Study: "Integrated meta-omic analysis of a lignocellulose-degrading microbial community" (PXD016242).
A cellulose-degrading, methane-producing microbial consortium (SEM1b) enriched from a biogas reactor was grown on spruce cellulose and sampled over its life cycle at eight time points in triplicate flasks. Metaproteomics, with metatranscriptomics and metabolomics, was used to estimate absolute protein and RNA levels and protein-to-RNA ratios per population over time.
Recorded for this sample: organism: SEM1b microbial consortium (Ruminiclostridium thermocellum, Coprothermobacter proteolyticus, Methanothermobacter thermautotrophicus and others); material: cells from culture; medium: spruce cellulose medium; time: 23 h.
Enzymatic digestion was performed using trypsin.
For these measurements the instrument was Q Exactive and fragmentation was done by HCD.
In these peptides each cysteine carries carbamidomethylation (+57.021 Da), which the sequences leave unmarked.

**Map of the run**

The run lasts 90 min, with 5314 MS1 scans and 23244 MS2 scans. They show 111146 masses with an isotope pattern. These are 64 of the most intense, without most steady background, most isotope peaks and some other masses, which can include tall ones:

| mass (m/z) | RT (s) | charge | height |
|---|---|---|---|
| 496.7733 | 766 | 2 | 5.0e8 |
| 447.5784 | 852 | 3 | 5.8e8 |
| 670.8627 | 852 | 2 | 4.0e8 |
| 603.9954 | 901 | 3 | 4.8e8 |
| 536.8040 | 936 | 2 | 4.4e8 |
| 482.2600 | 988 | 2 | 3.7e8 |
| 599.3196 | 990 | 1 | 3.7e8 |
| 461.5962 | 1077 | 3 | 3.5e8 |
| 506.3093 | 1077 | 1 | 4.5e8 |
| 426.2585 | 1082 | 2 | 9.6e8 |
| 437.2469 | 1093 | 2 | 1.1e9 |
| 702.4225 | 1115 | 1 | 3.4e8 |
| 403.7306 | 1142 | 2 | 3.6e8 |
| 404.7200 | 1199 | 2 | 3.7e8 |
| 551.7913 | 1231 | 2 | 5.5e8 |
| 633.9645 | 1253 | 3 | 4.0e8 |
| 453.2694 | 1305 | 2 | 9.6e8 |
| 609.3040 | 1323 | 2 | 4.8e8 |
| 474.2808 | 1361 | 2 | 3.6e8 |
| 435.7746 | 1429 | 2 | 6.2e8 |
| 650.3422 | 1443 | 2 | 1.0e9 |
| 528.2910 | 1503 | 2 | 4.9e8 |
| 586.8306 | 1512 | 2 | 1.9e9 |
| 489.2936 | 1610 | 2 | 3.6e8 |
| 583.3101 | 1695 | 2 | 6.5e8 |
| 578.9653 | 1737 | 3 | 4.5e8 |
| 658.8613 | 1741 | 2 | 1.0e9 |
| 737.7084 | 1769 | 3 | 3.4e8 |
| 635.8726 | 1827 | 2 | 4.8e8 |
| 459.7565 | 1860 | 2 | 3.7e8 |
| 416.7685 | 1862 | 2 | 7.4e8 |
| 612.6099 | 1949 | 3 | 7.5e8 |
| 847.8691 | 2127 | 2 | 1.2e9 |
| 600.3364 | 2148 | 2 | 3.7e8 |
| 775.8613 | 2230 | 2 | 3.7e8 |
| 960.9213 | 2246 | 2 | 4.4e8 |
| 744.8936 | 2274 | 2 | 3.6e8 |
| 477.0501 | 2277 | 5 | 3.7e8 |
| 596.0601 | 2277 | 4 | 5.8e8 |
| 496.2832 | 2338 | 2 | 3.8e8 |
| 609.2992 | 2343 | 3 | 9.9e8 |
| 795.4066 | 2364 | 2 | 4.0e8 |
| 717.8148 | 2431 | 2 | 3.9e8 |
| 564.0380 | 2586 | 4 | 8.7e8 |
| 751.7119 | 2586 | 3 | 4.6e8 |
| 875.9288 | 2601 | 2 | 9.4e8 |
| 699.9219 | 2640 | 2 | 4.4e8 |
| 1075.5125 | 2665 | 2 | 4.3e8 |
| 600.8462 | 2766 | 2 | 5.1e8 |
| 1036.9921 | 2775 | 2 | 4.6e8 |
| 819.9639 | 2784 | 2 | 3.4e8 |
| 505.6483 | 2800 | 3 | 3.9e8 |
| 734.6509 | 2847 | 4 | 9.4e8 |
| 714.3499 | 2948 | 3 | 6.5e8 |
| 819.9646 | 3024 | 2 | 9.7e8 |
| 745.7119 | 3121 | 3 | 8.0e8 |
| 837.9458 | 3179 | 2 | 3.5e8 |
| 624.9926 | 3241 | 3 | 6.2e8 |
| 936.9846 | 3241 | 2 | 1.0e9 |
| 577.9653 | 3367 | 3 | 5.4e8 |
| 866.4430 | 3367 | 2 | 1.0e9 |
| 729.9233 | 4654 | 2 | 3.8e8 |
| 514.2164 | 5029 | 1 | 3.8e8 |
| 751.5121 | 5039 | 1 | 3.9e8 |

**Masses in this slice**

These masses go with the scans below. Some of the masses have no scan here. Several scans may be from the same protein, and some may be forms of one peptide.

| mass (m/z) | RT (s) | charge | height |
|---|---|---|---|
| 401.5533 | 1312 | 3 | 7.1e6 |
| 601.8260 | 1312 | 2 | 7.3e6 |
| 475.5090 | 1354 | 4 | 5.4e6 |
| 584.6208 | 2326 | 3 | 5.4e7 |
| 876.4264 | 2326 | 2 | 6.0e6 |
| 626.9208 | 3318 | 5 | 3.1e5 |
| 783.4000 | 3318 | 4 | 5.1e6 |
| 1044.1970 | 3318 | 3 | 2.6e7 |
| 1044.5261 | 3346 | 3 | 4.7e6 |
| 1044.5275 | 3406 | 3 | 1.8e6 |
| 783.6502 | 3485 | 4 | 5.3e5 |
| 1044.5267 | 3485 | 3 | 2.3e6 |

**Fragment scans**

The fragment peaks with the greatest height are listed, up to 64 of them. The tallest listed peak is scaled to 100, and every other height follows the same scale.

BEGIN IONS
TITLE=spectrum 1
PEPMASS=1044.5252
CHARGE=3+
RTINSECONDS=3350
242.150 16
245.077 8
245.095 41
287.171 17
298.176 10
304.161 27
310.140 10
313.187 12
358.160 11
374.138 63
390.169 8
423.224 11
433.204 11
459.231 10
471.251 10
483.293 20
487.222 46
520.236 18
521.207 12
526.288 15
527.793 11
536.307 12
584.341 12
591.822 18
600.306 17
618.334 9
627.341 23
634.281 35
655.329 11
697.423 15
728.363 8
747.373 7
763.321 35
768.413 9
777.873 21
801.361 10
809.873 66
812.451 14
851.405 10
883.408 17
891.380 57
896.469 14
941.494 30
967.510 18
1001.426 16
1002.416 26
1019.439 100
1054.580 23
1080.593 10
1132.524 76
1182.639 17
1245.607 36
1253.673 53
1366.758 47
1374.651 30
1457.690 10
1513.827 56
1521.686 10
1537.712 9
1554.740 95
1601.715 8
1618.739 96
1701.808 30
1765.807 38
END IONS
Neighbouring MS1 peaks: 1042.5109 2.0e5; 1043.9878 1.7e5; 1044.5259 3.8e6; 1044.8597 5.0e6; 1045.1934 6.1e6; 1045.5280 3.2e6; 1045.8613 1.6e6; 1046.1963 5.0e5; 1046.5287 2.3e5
Annotated peaks:
| m/z | ion |
|---|---|
| 304.161 | y2+ +ER |
| 433.204 | y3+ +Q(deam) |
| 520.236 | y4+ +S |
| 634.281 | y5+ +N |
| 763.321 | y6+ +E |
| 891.380 | y7+ +Q |
| 1019.439 | y8+ +Q |
| 1132.524 | y9+ +I |
| 1245.607 | y10+ +L |
| 1374.651 | y11+ +E |
| 1521.686 | y12+ +M(ox) |
| 1618.739 | y13+ +P |
| 809.873 | y13++ |
| 1765.807 | y14+ +F |
| 883.408 | y14++ |
| 287.171 | b3+ +TGK |
| 483.293 | b5+ +PV |
| 242.150 | b5++ |
| 584.341 | b6+ +T |
| 697.423 | b7+ +L |
| 812.451 | b8+ +D |
| 941.494 | b9+ +E |
| 471.251 | b9++ |
| 1054.580 | b10+ +L |
| 527.793 | b10++ |
| 1182.639 | b11+ +Q |
| 591.822 | b11++ |
| 1253.673 | b12+ +A |
| 627.341 | b12++ |
| 1366.758 | b13+ +I |
| 1513.827 | b14+ +F |
| 1001.426 | y8-H2O+ |
| 1002.416 | y8-NH3+ |
| 1457.690 | y12-CH4SO+ |
| 1554.740 | y13-CH4SO+ |
| 1601.715 | y13-NH3+ |
| 777.873 | y13-CH4SO++ |
| 801.361 | y13-NH3++ |
| 1701.808 | y14-CH4SO+ |
| 851.405 | y14-CH4SO++ |
| 618.334 | b12-H2O++ |
| 245.077 | internal DE |
| 245.095 | internal PM(ox) |
| 298.176 | internal PVT |
| 313.187 | internal LQA |
| 358.160 | internal LDE |
| 374.138 | internal PM(ox)E |
| 390.169 | internal M(ox)EL |
| 487.222 | internal PM(ox)EL |
| 521.207 | internal FPM(ox)E |
| 526.288 | internal PVTLD |
| 600.306 | internal PM(ox)ELI |
| 655.329 | internal PVTLDE |
| 728.363 | internal PM(ox)ELIQ |
Candidate: TGKPVTLDELQAIFPM(ox)ELIQQENSQ(deam)ER (high, 95%)
Protein: Tryptophan synthase beta chain (trpB, A3DER4, Acetivibrio thermocellus)

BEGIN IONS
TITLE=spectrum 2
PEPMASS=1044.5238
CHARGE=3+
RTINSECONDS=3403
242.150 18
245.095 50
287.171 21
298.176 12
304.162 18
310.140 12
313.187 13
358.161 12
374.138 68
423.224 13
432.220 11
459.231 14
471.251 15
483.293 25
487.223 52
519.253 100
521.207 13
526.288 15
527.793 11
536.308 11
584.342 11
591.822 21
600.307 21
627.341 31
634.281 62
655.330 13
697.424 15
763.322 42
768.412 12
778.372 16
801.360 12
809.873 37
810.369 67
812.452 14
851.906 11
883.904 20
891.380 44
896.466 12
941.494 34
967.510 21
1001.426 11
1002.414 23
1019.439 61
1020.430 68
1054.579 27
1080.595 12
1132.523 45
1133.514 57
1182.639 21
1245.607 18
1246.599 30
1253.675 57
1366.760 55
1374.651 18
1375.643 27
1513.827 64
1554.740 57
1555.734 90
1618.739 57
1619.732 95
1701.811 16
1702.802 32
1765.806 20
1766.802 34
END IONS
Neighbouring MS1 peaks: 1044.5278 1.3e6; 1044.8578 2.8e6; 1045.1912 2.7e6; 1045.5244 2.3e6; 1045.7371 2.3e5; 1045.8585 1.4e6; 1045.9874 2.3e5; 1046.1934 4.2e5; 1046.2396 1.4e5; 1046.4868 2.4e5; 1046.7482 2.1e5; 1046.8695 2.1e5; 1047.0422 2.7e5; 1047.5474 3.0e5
The same precursor as scan 1. A modification may sit on another residue here, which would move the fragments between the two sites. Shared peaks include scan 1's y7+, y8+, y9+, y10+, y11+, y13+, y13++ and y14+.
Annotated peaks:
| m/z | ion |
|---|---|
| 304.162 | y2+ +ER |
| 432.220 | y3+ +Q |
| 519.253 | y4+ +S |
| 634.281 | y5+ +N(deam) |
| 763.322 | y6+ +E |
| 891.380 | y7+ +Q |
| 1019.439 | y8+ +Q |
| 1132.523 | y9+ +I |
| 1245.607 | y10+ +L |
| 1374.651 | y11+ +E |
| 1618.739 | y13+ +PM(ox) |
| 809.873 | y13++ |
| 1765.806 | y14+ +F |
| 287.171 | b3+ +TGK |
| 483.293 | b5+ +PV |
| 242.150 | b5++ |
| 584.342 | b6+ +T |
| 697.424 | b7+ +L |
| 812.452 | b8+ +D |
| 941.494 | b9+ +E |
| 471.251 | b9++ |
| 1054.579 | b10+ +L |
| 527.793 | b10++ |
| 1182.639 | b11+ +Q |
| 591.822 | b11++ |
| 1253.675 | b12+ +A |
| 627.341 | b12++ |
| 1366.760 | b13+ +I |
| 1513.827 | b14+ +F |
| 1001.426 | y8-H2O+ |
| 1002.414 | y8-NH3+ |
| 1554.740 | y13-CH4SO+ |
| 801.360 | y13-NH3++ |
| 1701.811 | y14-CH4SO+ |
| 245.095 | internal PM(ox) |
| 298.176 | internal PVT |
| 313.187 | internal LQA |
| 358.161 | internal LDE |
| 374.138 | internal PM(ox)E |
| 487.223 | internal PM(ox)EL |
| 521.207 | internal FPM(ox)E |
| 526.288 | internal PVTLD |
| 600.307 | internal PM(ox)ELI |
| 655.330 | internal PVTLDE |
| 810.369 | y13++ 13C |
| 1555.734 | y13-CH4SO+ 13C |
| 1619.732 | y13+ 13C |
| 1702.802 | y14-CH4SO+ 13C |
| 1766.802 | y14+ 13C |
Candidate: TGKPVTLDELQAIFPM(ox)ELIQQEN(deam)SQER (high, 95%)
Protein: Tryptophan synthase beta chain (trpB, A3DER4, Acetivibrio thermocellus)

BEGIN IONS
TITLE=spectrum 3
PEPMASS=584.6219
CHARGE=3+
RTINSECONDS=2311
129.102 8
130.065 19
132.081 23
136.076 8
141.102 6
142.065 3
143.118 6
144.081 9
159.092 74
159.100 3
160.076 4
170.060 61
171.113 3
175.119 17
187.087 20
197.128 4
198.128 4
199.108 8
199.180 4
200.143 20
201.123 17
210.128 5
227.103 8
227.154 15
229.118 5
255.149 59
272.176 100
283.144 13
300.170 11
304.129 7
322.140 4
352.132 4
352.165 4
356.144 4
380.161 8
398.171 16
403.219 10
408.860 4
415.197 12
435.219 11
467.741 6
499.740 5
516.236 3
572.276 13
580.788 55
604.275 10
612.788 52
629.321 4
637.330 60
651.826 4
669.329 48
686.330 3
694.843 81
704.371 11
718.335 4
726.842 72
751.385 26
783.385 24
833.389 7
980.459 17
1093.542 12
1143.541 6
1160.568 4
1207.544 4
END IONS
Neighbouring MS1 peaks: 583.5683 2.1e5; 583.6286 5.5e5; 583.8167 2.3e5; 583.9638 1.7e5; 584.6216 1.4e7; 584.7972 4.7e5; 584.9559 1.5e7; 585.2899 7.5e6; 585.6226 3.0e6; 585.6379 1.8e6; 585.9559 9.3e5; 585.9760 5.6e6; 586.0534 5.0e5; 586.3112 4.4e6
Annotated peaks:
| m/z | ion |
|---|---|
| 175.119 | y1+ +R |
| 435.219 | y6++ |
| 499.740 | y7++ +E |
| 612.788 | y9++ +PE |
| 669.329 | y10++ +I |
| 726.842 | y11++ +D |
| 783.385 | y12++ +I |
| 300.170 | b2+ +WI |
| 415.197 | b3+ +D |
| 403.219 | y6-CH4SO++ |
| 980.459 | y7-H2O+ |
| 467.741 | y7-CH4SO++ |
| 1160.568 | y9-CH4SO+ |
| 1207.544 | y9-NH3+ |
| 580.788 | y9-CH4SO++ |
| 604.275 | y9-NH3++ |
| 637.330 | y10-CH4SO++ |
| 694.843 | y11-CH4SO++ |
| 718.335 | y11-NH3++ |
| 751.385 | y12-CH4SO++ |
| 272.176 | a2+ |
| 199.108 | internal PE-CO |
| 201.123 | internal ID-CO |
| 227.103 | internal PE |
| 229.118 | internal ID |
| 356.144 | internal PEE |
| 136.076 | imm. Y |
| 159.092 | imm. W |
Candidate: WIDIPEEVREM(ox)YR (very high, 99%)
Protein: Tryptophan synthase beta chain (trpB, A3DER4, Acetivibrio thermocellus)

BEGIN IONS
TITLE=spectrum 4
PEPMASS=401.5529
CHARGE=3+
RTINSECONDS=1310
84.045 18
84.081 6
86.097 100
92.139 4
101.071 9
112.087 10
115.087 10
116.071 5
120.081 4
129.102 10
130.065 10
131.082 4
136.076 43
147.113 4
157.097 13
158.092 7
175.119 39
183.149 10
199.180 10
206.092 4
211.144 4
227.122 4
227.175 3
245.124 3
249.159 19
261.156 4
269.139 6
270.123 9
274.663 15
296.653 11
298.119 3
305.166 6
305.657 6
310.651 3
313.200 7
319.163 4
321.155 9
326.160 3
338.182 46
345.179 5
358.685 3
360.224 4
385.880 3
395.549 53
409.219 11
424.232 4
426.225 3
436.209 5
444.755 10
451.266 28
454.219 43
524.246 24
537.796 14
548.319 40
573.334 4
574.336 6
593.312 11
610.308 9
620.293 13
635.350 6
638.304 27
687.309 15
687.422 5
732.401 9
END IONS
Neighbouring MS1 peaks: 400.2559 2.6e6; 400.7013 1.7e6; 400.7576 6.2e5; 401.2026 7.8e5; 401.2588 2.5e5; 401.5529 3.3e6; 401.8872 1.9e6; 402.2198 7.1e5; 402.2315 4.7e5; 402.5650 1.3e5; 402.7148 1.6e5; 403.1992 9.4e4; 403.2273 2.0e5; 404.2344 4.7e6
Annotated peaks:
| m/z | ion |
|---|---|
| 175.119 | y1+ +R |
| 338.182 | y2+ +Y |
| 451.266 | y3+ +L |
| 548.319 | y4+ +P |
| 274.663 | y4++ |
| 635.350 | y5+ +S |
| 732.401 | y6+ +P |
| 444.755 | y7++ +R |
| 537.796 | y8++ +W |
| 158.092 | y1-NH3+ |
| 321.155 | y2-NH3+ |
| 298.119 | b2-NH3+ |
| 454.219 | b3-NH3+ |
| 227.122 | b3-H2O++ |
| 638.304 | b5-NH3+ |
| 319.163 | b5-H2O++ |
| 424.232 | b7-H2O++ |
| 101.071 | a1+ |
| 395.549 | parent-H2O+++ |
| 183.149 | internal PL-CO |
| 211.144 | internal PL |
| 84.045 | imm. Q-NH3 |
| 86.097 | imm. L/I |
| 112.087 | imm. R-NH3 |
| 136.076 | imm. Y |
Candidate: QWRPSPLYR (very high, 99%)
Protein: Tryptophan synthase beta chain (trpB, A3DER4, Acetivibrio thermocellus)

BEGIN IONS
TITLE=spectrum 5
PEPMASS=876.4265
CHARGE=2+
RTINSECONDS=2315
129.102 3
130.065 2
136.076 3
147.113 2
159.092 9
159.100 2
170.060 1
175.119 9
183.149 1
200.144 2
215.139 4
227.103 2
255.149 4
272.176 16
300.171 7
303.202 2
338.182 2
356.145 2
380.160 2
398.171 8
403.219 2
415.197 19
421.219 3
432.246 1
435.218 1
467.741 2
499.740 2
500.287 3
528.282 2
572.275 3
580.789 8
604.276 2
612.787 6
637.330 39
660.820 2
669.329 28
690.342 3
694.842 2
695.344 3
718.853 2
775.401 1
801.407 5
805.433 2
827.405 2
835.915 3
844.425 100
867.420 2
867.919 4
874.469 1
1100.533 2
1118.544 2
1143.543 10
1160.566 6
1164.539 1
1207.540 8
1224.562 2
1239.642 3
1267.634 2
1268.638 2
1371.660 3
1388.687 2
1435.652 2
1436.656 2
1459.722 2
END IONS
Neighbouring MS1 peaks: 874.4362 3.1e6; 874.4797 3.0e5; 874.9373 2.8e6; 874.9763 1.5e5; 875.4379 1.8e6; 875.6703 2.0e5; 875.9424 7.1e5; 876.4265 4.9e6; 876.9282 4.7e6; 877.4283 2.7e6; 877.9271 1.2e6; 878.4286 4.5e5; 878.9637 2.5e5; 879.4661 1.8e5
Same neutral mass as scan 3, in a different charge state and at about the same time. The peaks in common include that scan's b2+, b3+, y1+, y6++, y7++, y9++ and y10++.
Annotated peaks:
| m/z | ion |
|---|---|
| 175.119 | y1+ +R |
| 338.182 | y2+ +Y |
| 435.218 | y6++ |
| 499.740 | y7++ +E |
| 1224.562 | y9+ +PE |
| 612.787 | y9++ |
| 669.329 | y10++ +I |
| 300.171 | b2+ +WI |
| 415.197 | b3+ +D |
| 528.282 | b4+ +I |
| 1267.634 | b10+ |
| 421.219 | y3-CH4SO+ |
| 805.433 | y6-CH4SO+ |
| 403.219 | y6-CH4SO++ |
| 467.741 | y7-CH4SO++ |
| 1160.566 | y9-CH4SO+ |
| 1207.540 | y9-NH3+ |
| 580.789 | y9-CH4SO++ |
| 604.276 | y9-NH3++ |
| 637.330 | y10-CH4SO++ |
| 660.820 | y10-NH3++ |
| 1388.687 | y11-CH4SO+ |
| 1435.652 | y11-NH3+ |
| 272.176 | a2+ |
| 500.287 | a4+ |
| 1239.642 | a10+ |
| 844.425 | parent-CH4SO++ |
| 867.420 | parent-H2O++ |
| 867.919 | parent-NH3++ |
| 356.145 | internal PEE |
| 136.076 | imm. Y |
| 159.092 | imm. W |
| 1268.638 | b10+ 13C |
| 1436.656 | y11-NH3+ 13C |
Candidate: WIDIPEEVREM(ox)YR (very high, 99%)
Protein: Tryptophan synthase beta chain (trpB, A3DER4, Acetivibrio thermocellus)

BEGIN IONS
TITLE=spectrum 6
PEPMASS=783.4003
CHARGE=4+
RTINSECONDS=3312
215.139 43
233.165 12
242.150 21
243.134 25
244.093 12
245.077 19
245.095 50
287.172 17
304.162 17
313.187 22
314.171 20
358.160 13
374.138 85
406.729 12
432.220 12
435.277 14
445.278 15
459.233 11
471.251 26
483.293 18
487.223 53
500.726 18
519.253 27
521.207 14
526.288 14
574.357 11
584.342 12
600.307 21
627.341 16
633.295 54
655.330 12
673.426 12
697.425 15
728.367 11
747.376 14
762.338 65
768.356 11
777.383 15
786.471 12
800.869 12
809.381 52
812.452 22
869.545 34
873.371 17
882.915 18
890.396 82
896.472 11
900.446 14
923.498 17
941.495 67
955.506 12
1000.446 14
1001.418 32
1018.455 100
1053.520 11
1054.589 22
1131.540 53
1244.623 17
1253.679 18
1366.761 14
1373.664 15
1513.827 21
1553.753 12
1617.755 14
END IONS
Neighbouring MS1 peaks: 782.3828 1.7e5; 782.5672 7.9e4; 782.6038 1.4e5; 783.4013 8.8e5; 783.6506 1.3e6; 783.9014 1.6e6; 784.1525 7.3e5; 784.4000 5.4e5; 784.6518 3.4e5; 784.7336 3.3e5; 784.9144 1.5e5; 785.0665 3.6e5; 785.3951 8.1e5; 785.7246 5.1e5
Relative to scan 2, this peptide measures about 0.98 Da lighter. Recurring here: scan 2's b9++, b12+, b12++, b13+, b14+, y2+, y3+ and y4+. Shifted by that mass: scan 2's y5+ to 633.295, y6+ to 762.338, y7+ to 890.396, y8+ to 1018.455, y9+ to 1131.540.
Annotated peaks:
| m/z | ion |
|---|---|
| 304.162 | y2+ +ER |
| 432.220 | y3+ +Q |
| 519.253 | y4+ +S |
| 633.295 | y5+ +N |
| 762.338 | y6+ +E |
| 890.396 | y7+ +Q |
| 1018.455 | y8+ +Q |
| 1131.540 | y9+ +I |
| 1244.623 | y10+ +L |
| 1373.664 | y11+ +E |
| 1617.755 | y13+ +PM(ox) |
| 809.381 | y13++ |
| 882.915 | y14++ +F |
| 287.172 | b3+ +TGK |
| 483.293 | b5+ +PV |
| 242.150 | b5++ |
| 584.342 | b6+ +T |
| 697.425 | b7+ +L |
| 812.452 | b8+ +D |
| 406.729 | b8++ |
| 941.495 | b9+ +E |
| 471.251 | b9++ |
| 1253.679 | b12+ +LQA |
| 627.341 | b12++ |
| 1366.761 | b13+ +I |
| 1513.827 | b14+ +F |
| 873.371 | y7-NH3+ |
| 1000.446 | y8-H2O+ |
| 500.726 | y8-H2O++ |
| 1553.753 | y13-CH4SO+ |
| 777.383 | y13-CH4SO++ |
| 800.869 | y13-NH3++ |
| 215.139 | internal TL |
| 243.134 | internal EL |
| 244.093 | internal EN |
| 245.077 | internal DE |
| 245.095 | internal PM(ox) |
| 313.187 | internal LQA |
| 358.160 | internal LDE |
| 374.138 | internal PM(ox)E |
| 487.223 | internal PM(ox)EL |
| 521.207 | internal FPM(ox)E |
| 526.288 | internal PVTLD |
| 600.307 | internal PM(ox)ELI |
| 655.330 | internal PVTLDE |
| 728.367 | internal PM(ox)ELIQ |
Candidate: TGKPVTLDELQAIFPM(ox)ELIQQENSQER (very high, 99%)
Protein: Tryptophan synthase beta chain (trpB, A3DER4, Acetivibrio thermocellus)

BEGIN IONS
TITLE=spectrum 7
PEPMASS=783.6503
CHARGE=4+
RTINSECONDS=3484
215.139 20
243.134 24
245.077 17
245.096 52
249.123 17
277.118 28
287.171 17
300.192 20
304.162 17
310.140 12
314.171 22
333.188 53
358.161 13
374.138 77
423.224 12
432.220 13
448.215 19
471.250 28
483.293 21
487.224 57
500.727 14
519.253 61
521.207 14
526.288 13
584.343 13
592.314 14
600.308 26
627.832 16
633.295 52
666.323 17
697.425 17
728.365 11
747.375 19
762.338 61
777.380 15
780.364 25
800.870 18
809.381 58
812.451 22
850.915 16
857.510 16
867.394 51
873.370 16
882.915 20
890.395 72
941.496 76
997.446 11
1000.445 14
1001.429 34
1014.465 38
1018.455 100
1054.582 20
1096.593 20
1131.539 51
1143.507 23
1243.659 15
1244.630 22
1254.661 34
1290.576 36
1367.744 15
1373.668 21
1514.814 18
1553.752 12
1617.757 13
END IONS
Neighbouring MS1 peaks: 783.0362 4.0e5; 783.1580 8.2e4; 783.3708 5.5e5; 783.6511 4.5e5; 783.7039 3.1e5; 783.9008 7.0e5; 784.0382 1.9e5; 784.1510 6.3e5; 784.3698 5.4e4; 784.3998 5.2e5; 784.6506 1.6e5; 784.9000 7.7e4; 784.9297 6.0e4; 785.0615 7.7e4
The same neutral mass as scan 1, at another charge, but 2 min later. A modification may sit on another residue here, which would move the fragments between the two sites. Recurring here: scan 1's b5+, b6+, b7+, b8+, b9+, b9++, b10+ and y2+.
Annotated peaks:
| m/z | ion |
|---|---|
| 304.162 | y2+ +ER |
| 432.220 | y3+ +Q |
| 519.253 | y4+ +S |
| 633.295 | y5+ +N |
| 762.338 | y6+ +E |
| 890.395 | y7+ +Q |
| 1018.455 | y8+ +Q |
| 1131.539 | y9+ +I |
| 1244.630 | y10+ +L |
| 1373.668 | y11+ +E |
| 1617.757 | y13+ +PM(ox) |
| 809.381 | y13++ |
| 882.915 | y14++ +F |
| 287.171 | b3+ +TGK |
| 483.293 | b5+ +PV |
| 584.343 | b6+ +T |
| 697.425 | b7+ +L |
| 812.451 | b8+ +D |
| 941.496 | b9+ +E |
| 471.250 | b9++ |
| 1054.582 | b10+ +L |
| 592.314 | b11++ +Q(deam) |
| 1254.661 | b12+ +A |
| 627.832 | b12++ |
| 1367.744 | b13+ +I |
| 1514.814 | b14+ +F |
| 873.370 | y7-NH3+ |
| 1000.445 | y8-H2O+ |
| 1001.429 | y8-NH3+ |
| 500.727 | y8-H2O++ |
| 1553.752 | y13-CH4SO+ |
| 777.380 | y13-CH4SO++ |
| 800.870 | y13-NH3++ |
| 850.915 | y14-CH4SO++ |
| 215.139 | internal TL |
| 243.134 | internal EL |
| 245.077 | internal DE |
| 245.096 | internal PM(ox) |
| 314.171 | internal LQ(deam)A |
| 358.161 | internal LDE |
| 374.138 | internal PM(ox)E |
| 487.224 | internal PM(ox)EL |
| 521.207 | internal FPM(ox)E |
| 526.288 | internal PVTLD |
| 600.308 | internal PM(ox)ELI |
| 728.365 | internal PM(ox)ELIQ |
Candidate: TGKPVTLDELQ(deam)AIFPM(ox)ELIQQENSQER (high, 90%); or TGKPVTLDELQ(deam)AIFP(ox)MELIQQENSQER (very low, 5%)
The site of the modification is ambiguous.
Protein: Tryptophan synthase beta chain (trpB, A3DER4, Acetivibrio thermocellus)

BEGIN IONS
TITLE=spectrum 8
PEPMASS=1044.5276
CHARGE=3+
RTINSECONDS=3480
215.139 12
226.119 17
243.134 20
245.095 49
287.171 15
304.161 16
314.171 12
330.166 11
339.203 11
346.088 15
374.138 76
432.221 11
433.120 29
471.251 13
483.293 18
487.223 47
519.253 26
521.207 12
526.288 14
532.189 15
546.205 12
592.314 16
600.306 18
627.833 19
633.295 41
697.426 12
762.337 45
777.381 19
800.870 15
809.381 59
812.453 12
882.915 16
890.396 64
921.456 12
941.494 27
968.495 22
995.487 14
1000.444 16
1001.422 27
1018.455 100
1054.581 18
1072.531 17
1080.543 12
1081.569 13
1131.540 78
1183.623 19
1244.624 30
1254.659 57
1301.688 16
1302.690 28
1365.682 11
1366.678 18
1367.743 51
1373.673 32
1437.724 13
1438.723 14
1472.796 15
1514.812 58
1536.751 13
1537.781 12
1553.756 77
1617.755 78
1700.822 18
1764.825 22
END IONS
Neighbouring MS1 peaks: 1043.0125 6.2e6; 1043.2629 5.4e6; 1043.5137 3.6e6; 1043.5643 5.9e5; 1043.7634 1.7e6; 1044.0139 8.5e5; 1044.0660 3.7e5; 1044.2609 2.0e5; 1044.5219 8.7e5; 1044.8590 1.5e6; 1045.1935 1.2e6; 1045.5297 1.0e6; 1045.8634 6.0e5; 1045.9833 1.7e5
Same precursor as scan 1, but 2 min later. A modification may sit on another residue here, which would move the fragments between the two sites. Recurring here: that scan's b3+, b5+, b7+, b8+, b9+, b9++, b10+ and y2+.
Annotated peaks:
| m/z | ion |
|---|---|
| 304.161 | y2+ +ER |
| 432.221 | y3+ +Q |
| 519.253 | y4+ +S |
| 633.295 | y5+ +N |
| 762.337 | y6+ +E |
| 890.396 | y7+ +Q |
| 1018.455 | y8+ +Q |
| 1131.540 | y9+ +I |
| 1244.624 | y10+ +L |
| 1373.673 | y11+ +E |
| 1617.755 | y13+ +PM(ox) |
| 809.381 | y13++ |
| 1764.825 | y14+ +F |
| 882.915 | y14++ |
| 287.171 | b3+ +TGK |
| 483.293 | b5+ +PV |
| 697.426 | b7+ +TL |
| 812.453 | b8+ +D |
| 941.494 | b9+ +E |
| 471.251 | b9++ |
| 1054.581 | b10+ +L |
| 1183.623 | b11+ +Q(deam) |
| 592.314 | b11++ |
| 1254.659 | b12+ +A |
| 627.833 | b12++ |
| 1367.743 | b13+ +I |
| 1514.812 | b14+ +F |
| 1000.444 | y8-H2O+ |
| 1001.422 | y8-NH3+ |
| 1553.756 | y13-CH4SO+ |
| 777.381 | y13-CH4SO++ |
| 800.870 | y13-NH3++ |
| 1700.822 | y14-CH4SO+ |
| 215.139 | internal TL |
| 243.134 | internal EL |
| 245.095 | internal PM(ox) |
| 314.171 | internal LQ(deam)A |
| 330.166 | internal TLD |
| 374.138 | internal PM(ox)E |
| 487.223 | internal PM(ox)EL |
| 521.207 | internal FPM(ox)E |
| 526.288 | internal PVTLD |
| 600.306 | internal PM(ox)ELI |
Candidate: TGKPVTLDELQ(deam)AIFPM(ox)ELIQQENSQER (high, 95%)
Protein: Tryptophan synthase beta chain (trpB, A3DER4, Acetivibrio thermocellus)

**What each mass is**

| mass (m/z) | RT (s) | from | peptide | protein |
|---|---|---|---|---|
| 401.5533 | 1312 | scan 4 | QWRPSPLYR | trpB |
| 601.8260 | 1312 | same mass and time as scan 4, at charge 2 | QWRPSPLYR | trpB |
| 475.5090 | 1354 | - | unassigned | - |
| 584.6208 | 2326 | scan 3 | WIDIPEEVREM(ox)YR | trpB |
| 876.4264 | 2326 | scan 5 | WIDIPEEVREM(ox)YR | trpB |
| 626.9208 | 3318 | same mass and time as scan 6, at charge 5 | TGKPVTLDELQAIFPM(ox)ELIQQENSQER | trpB |
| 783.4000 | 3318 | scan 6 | TGKPVTLDELQAIFPM(ox)ELIQQENSQER | trpB |
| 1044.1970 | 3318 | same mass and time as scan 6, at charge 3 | TGKPVTLDELQAIFPM(ox)ELIQQENSQER | trpB |
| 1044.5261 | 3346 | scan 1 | TGKPVTLDELQAIFPM(ox)ELIQQENSQ(deam)ER | trpB |
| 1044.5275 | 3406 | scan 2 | TGKPVTLDELQAIFPM(ox)ELIQQEN(deam)SQER | trpB |
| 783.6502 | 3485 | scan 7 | TGKPVTLDELQ(deam)AIFPM(ox)ELIQQENSQER (site uncertain) | trpB |
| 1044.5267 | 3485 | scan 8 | TGKPVTLDELQ(deam)AIFPM(ox)ELIQQENSQER | trpB |

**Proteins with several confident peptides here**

- Scans 1, 2, 3, 4, 5, 6, 7 and 8: 3 peptides of Tryptophan synthase beta chain (trpB, A3DER4, Acetivibrio thermocellus). These scans cover residues 39-87 of its 454 residues.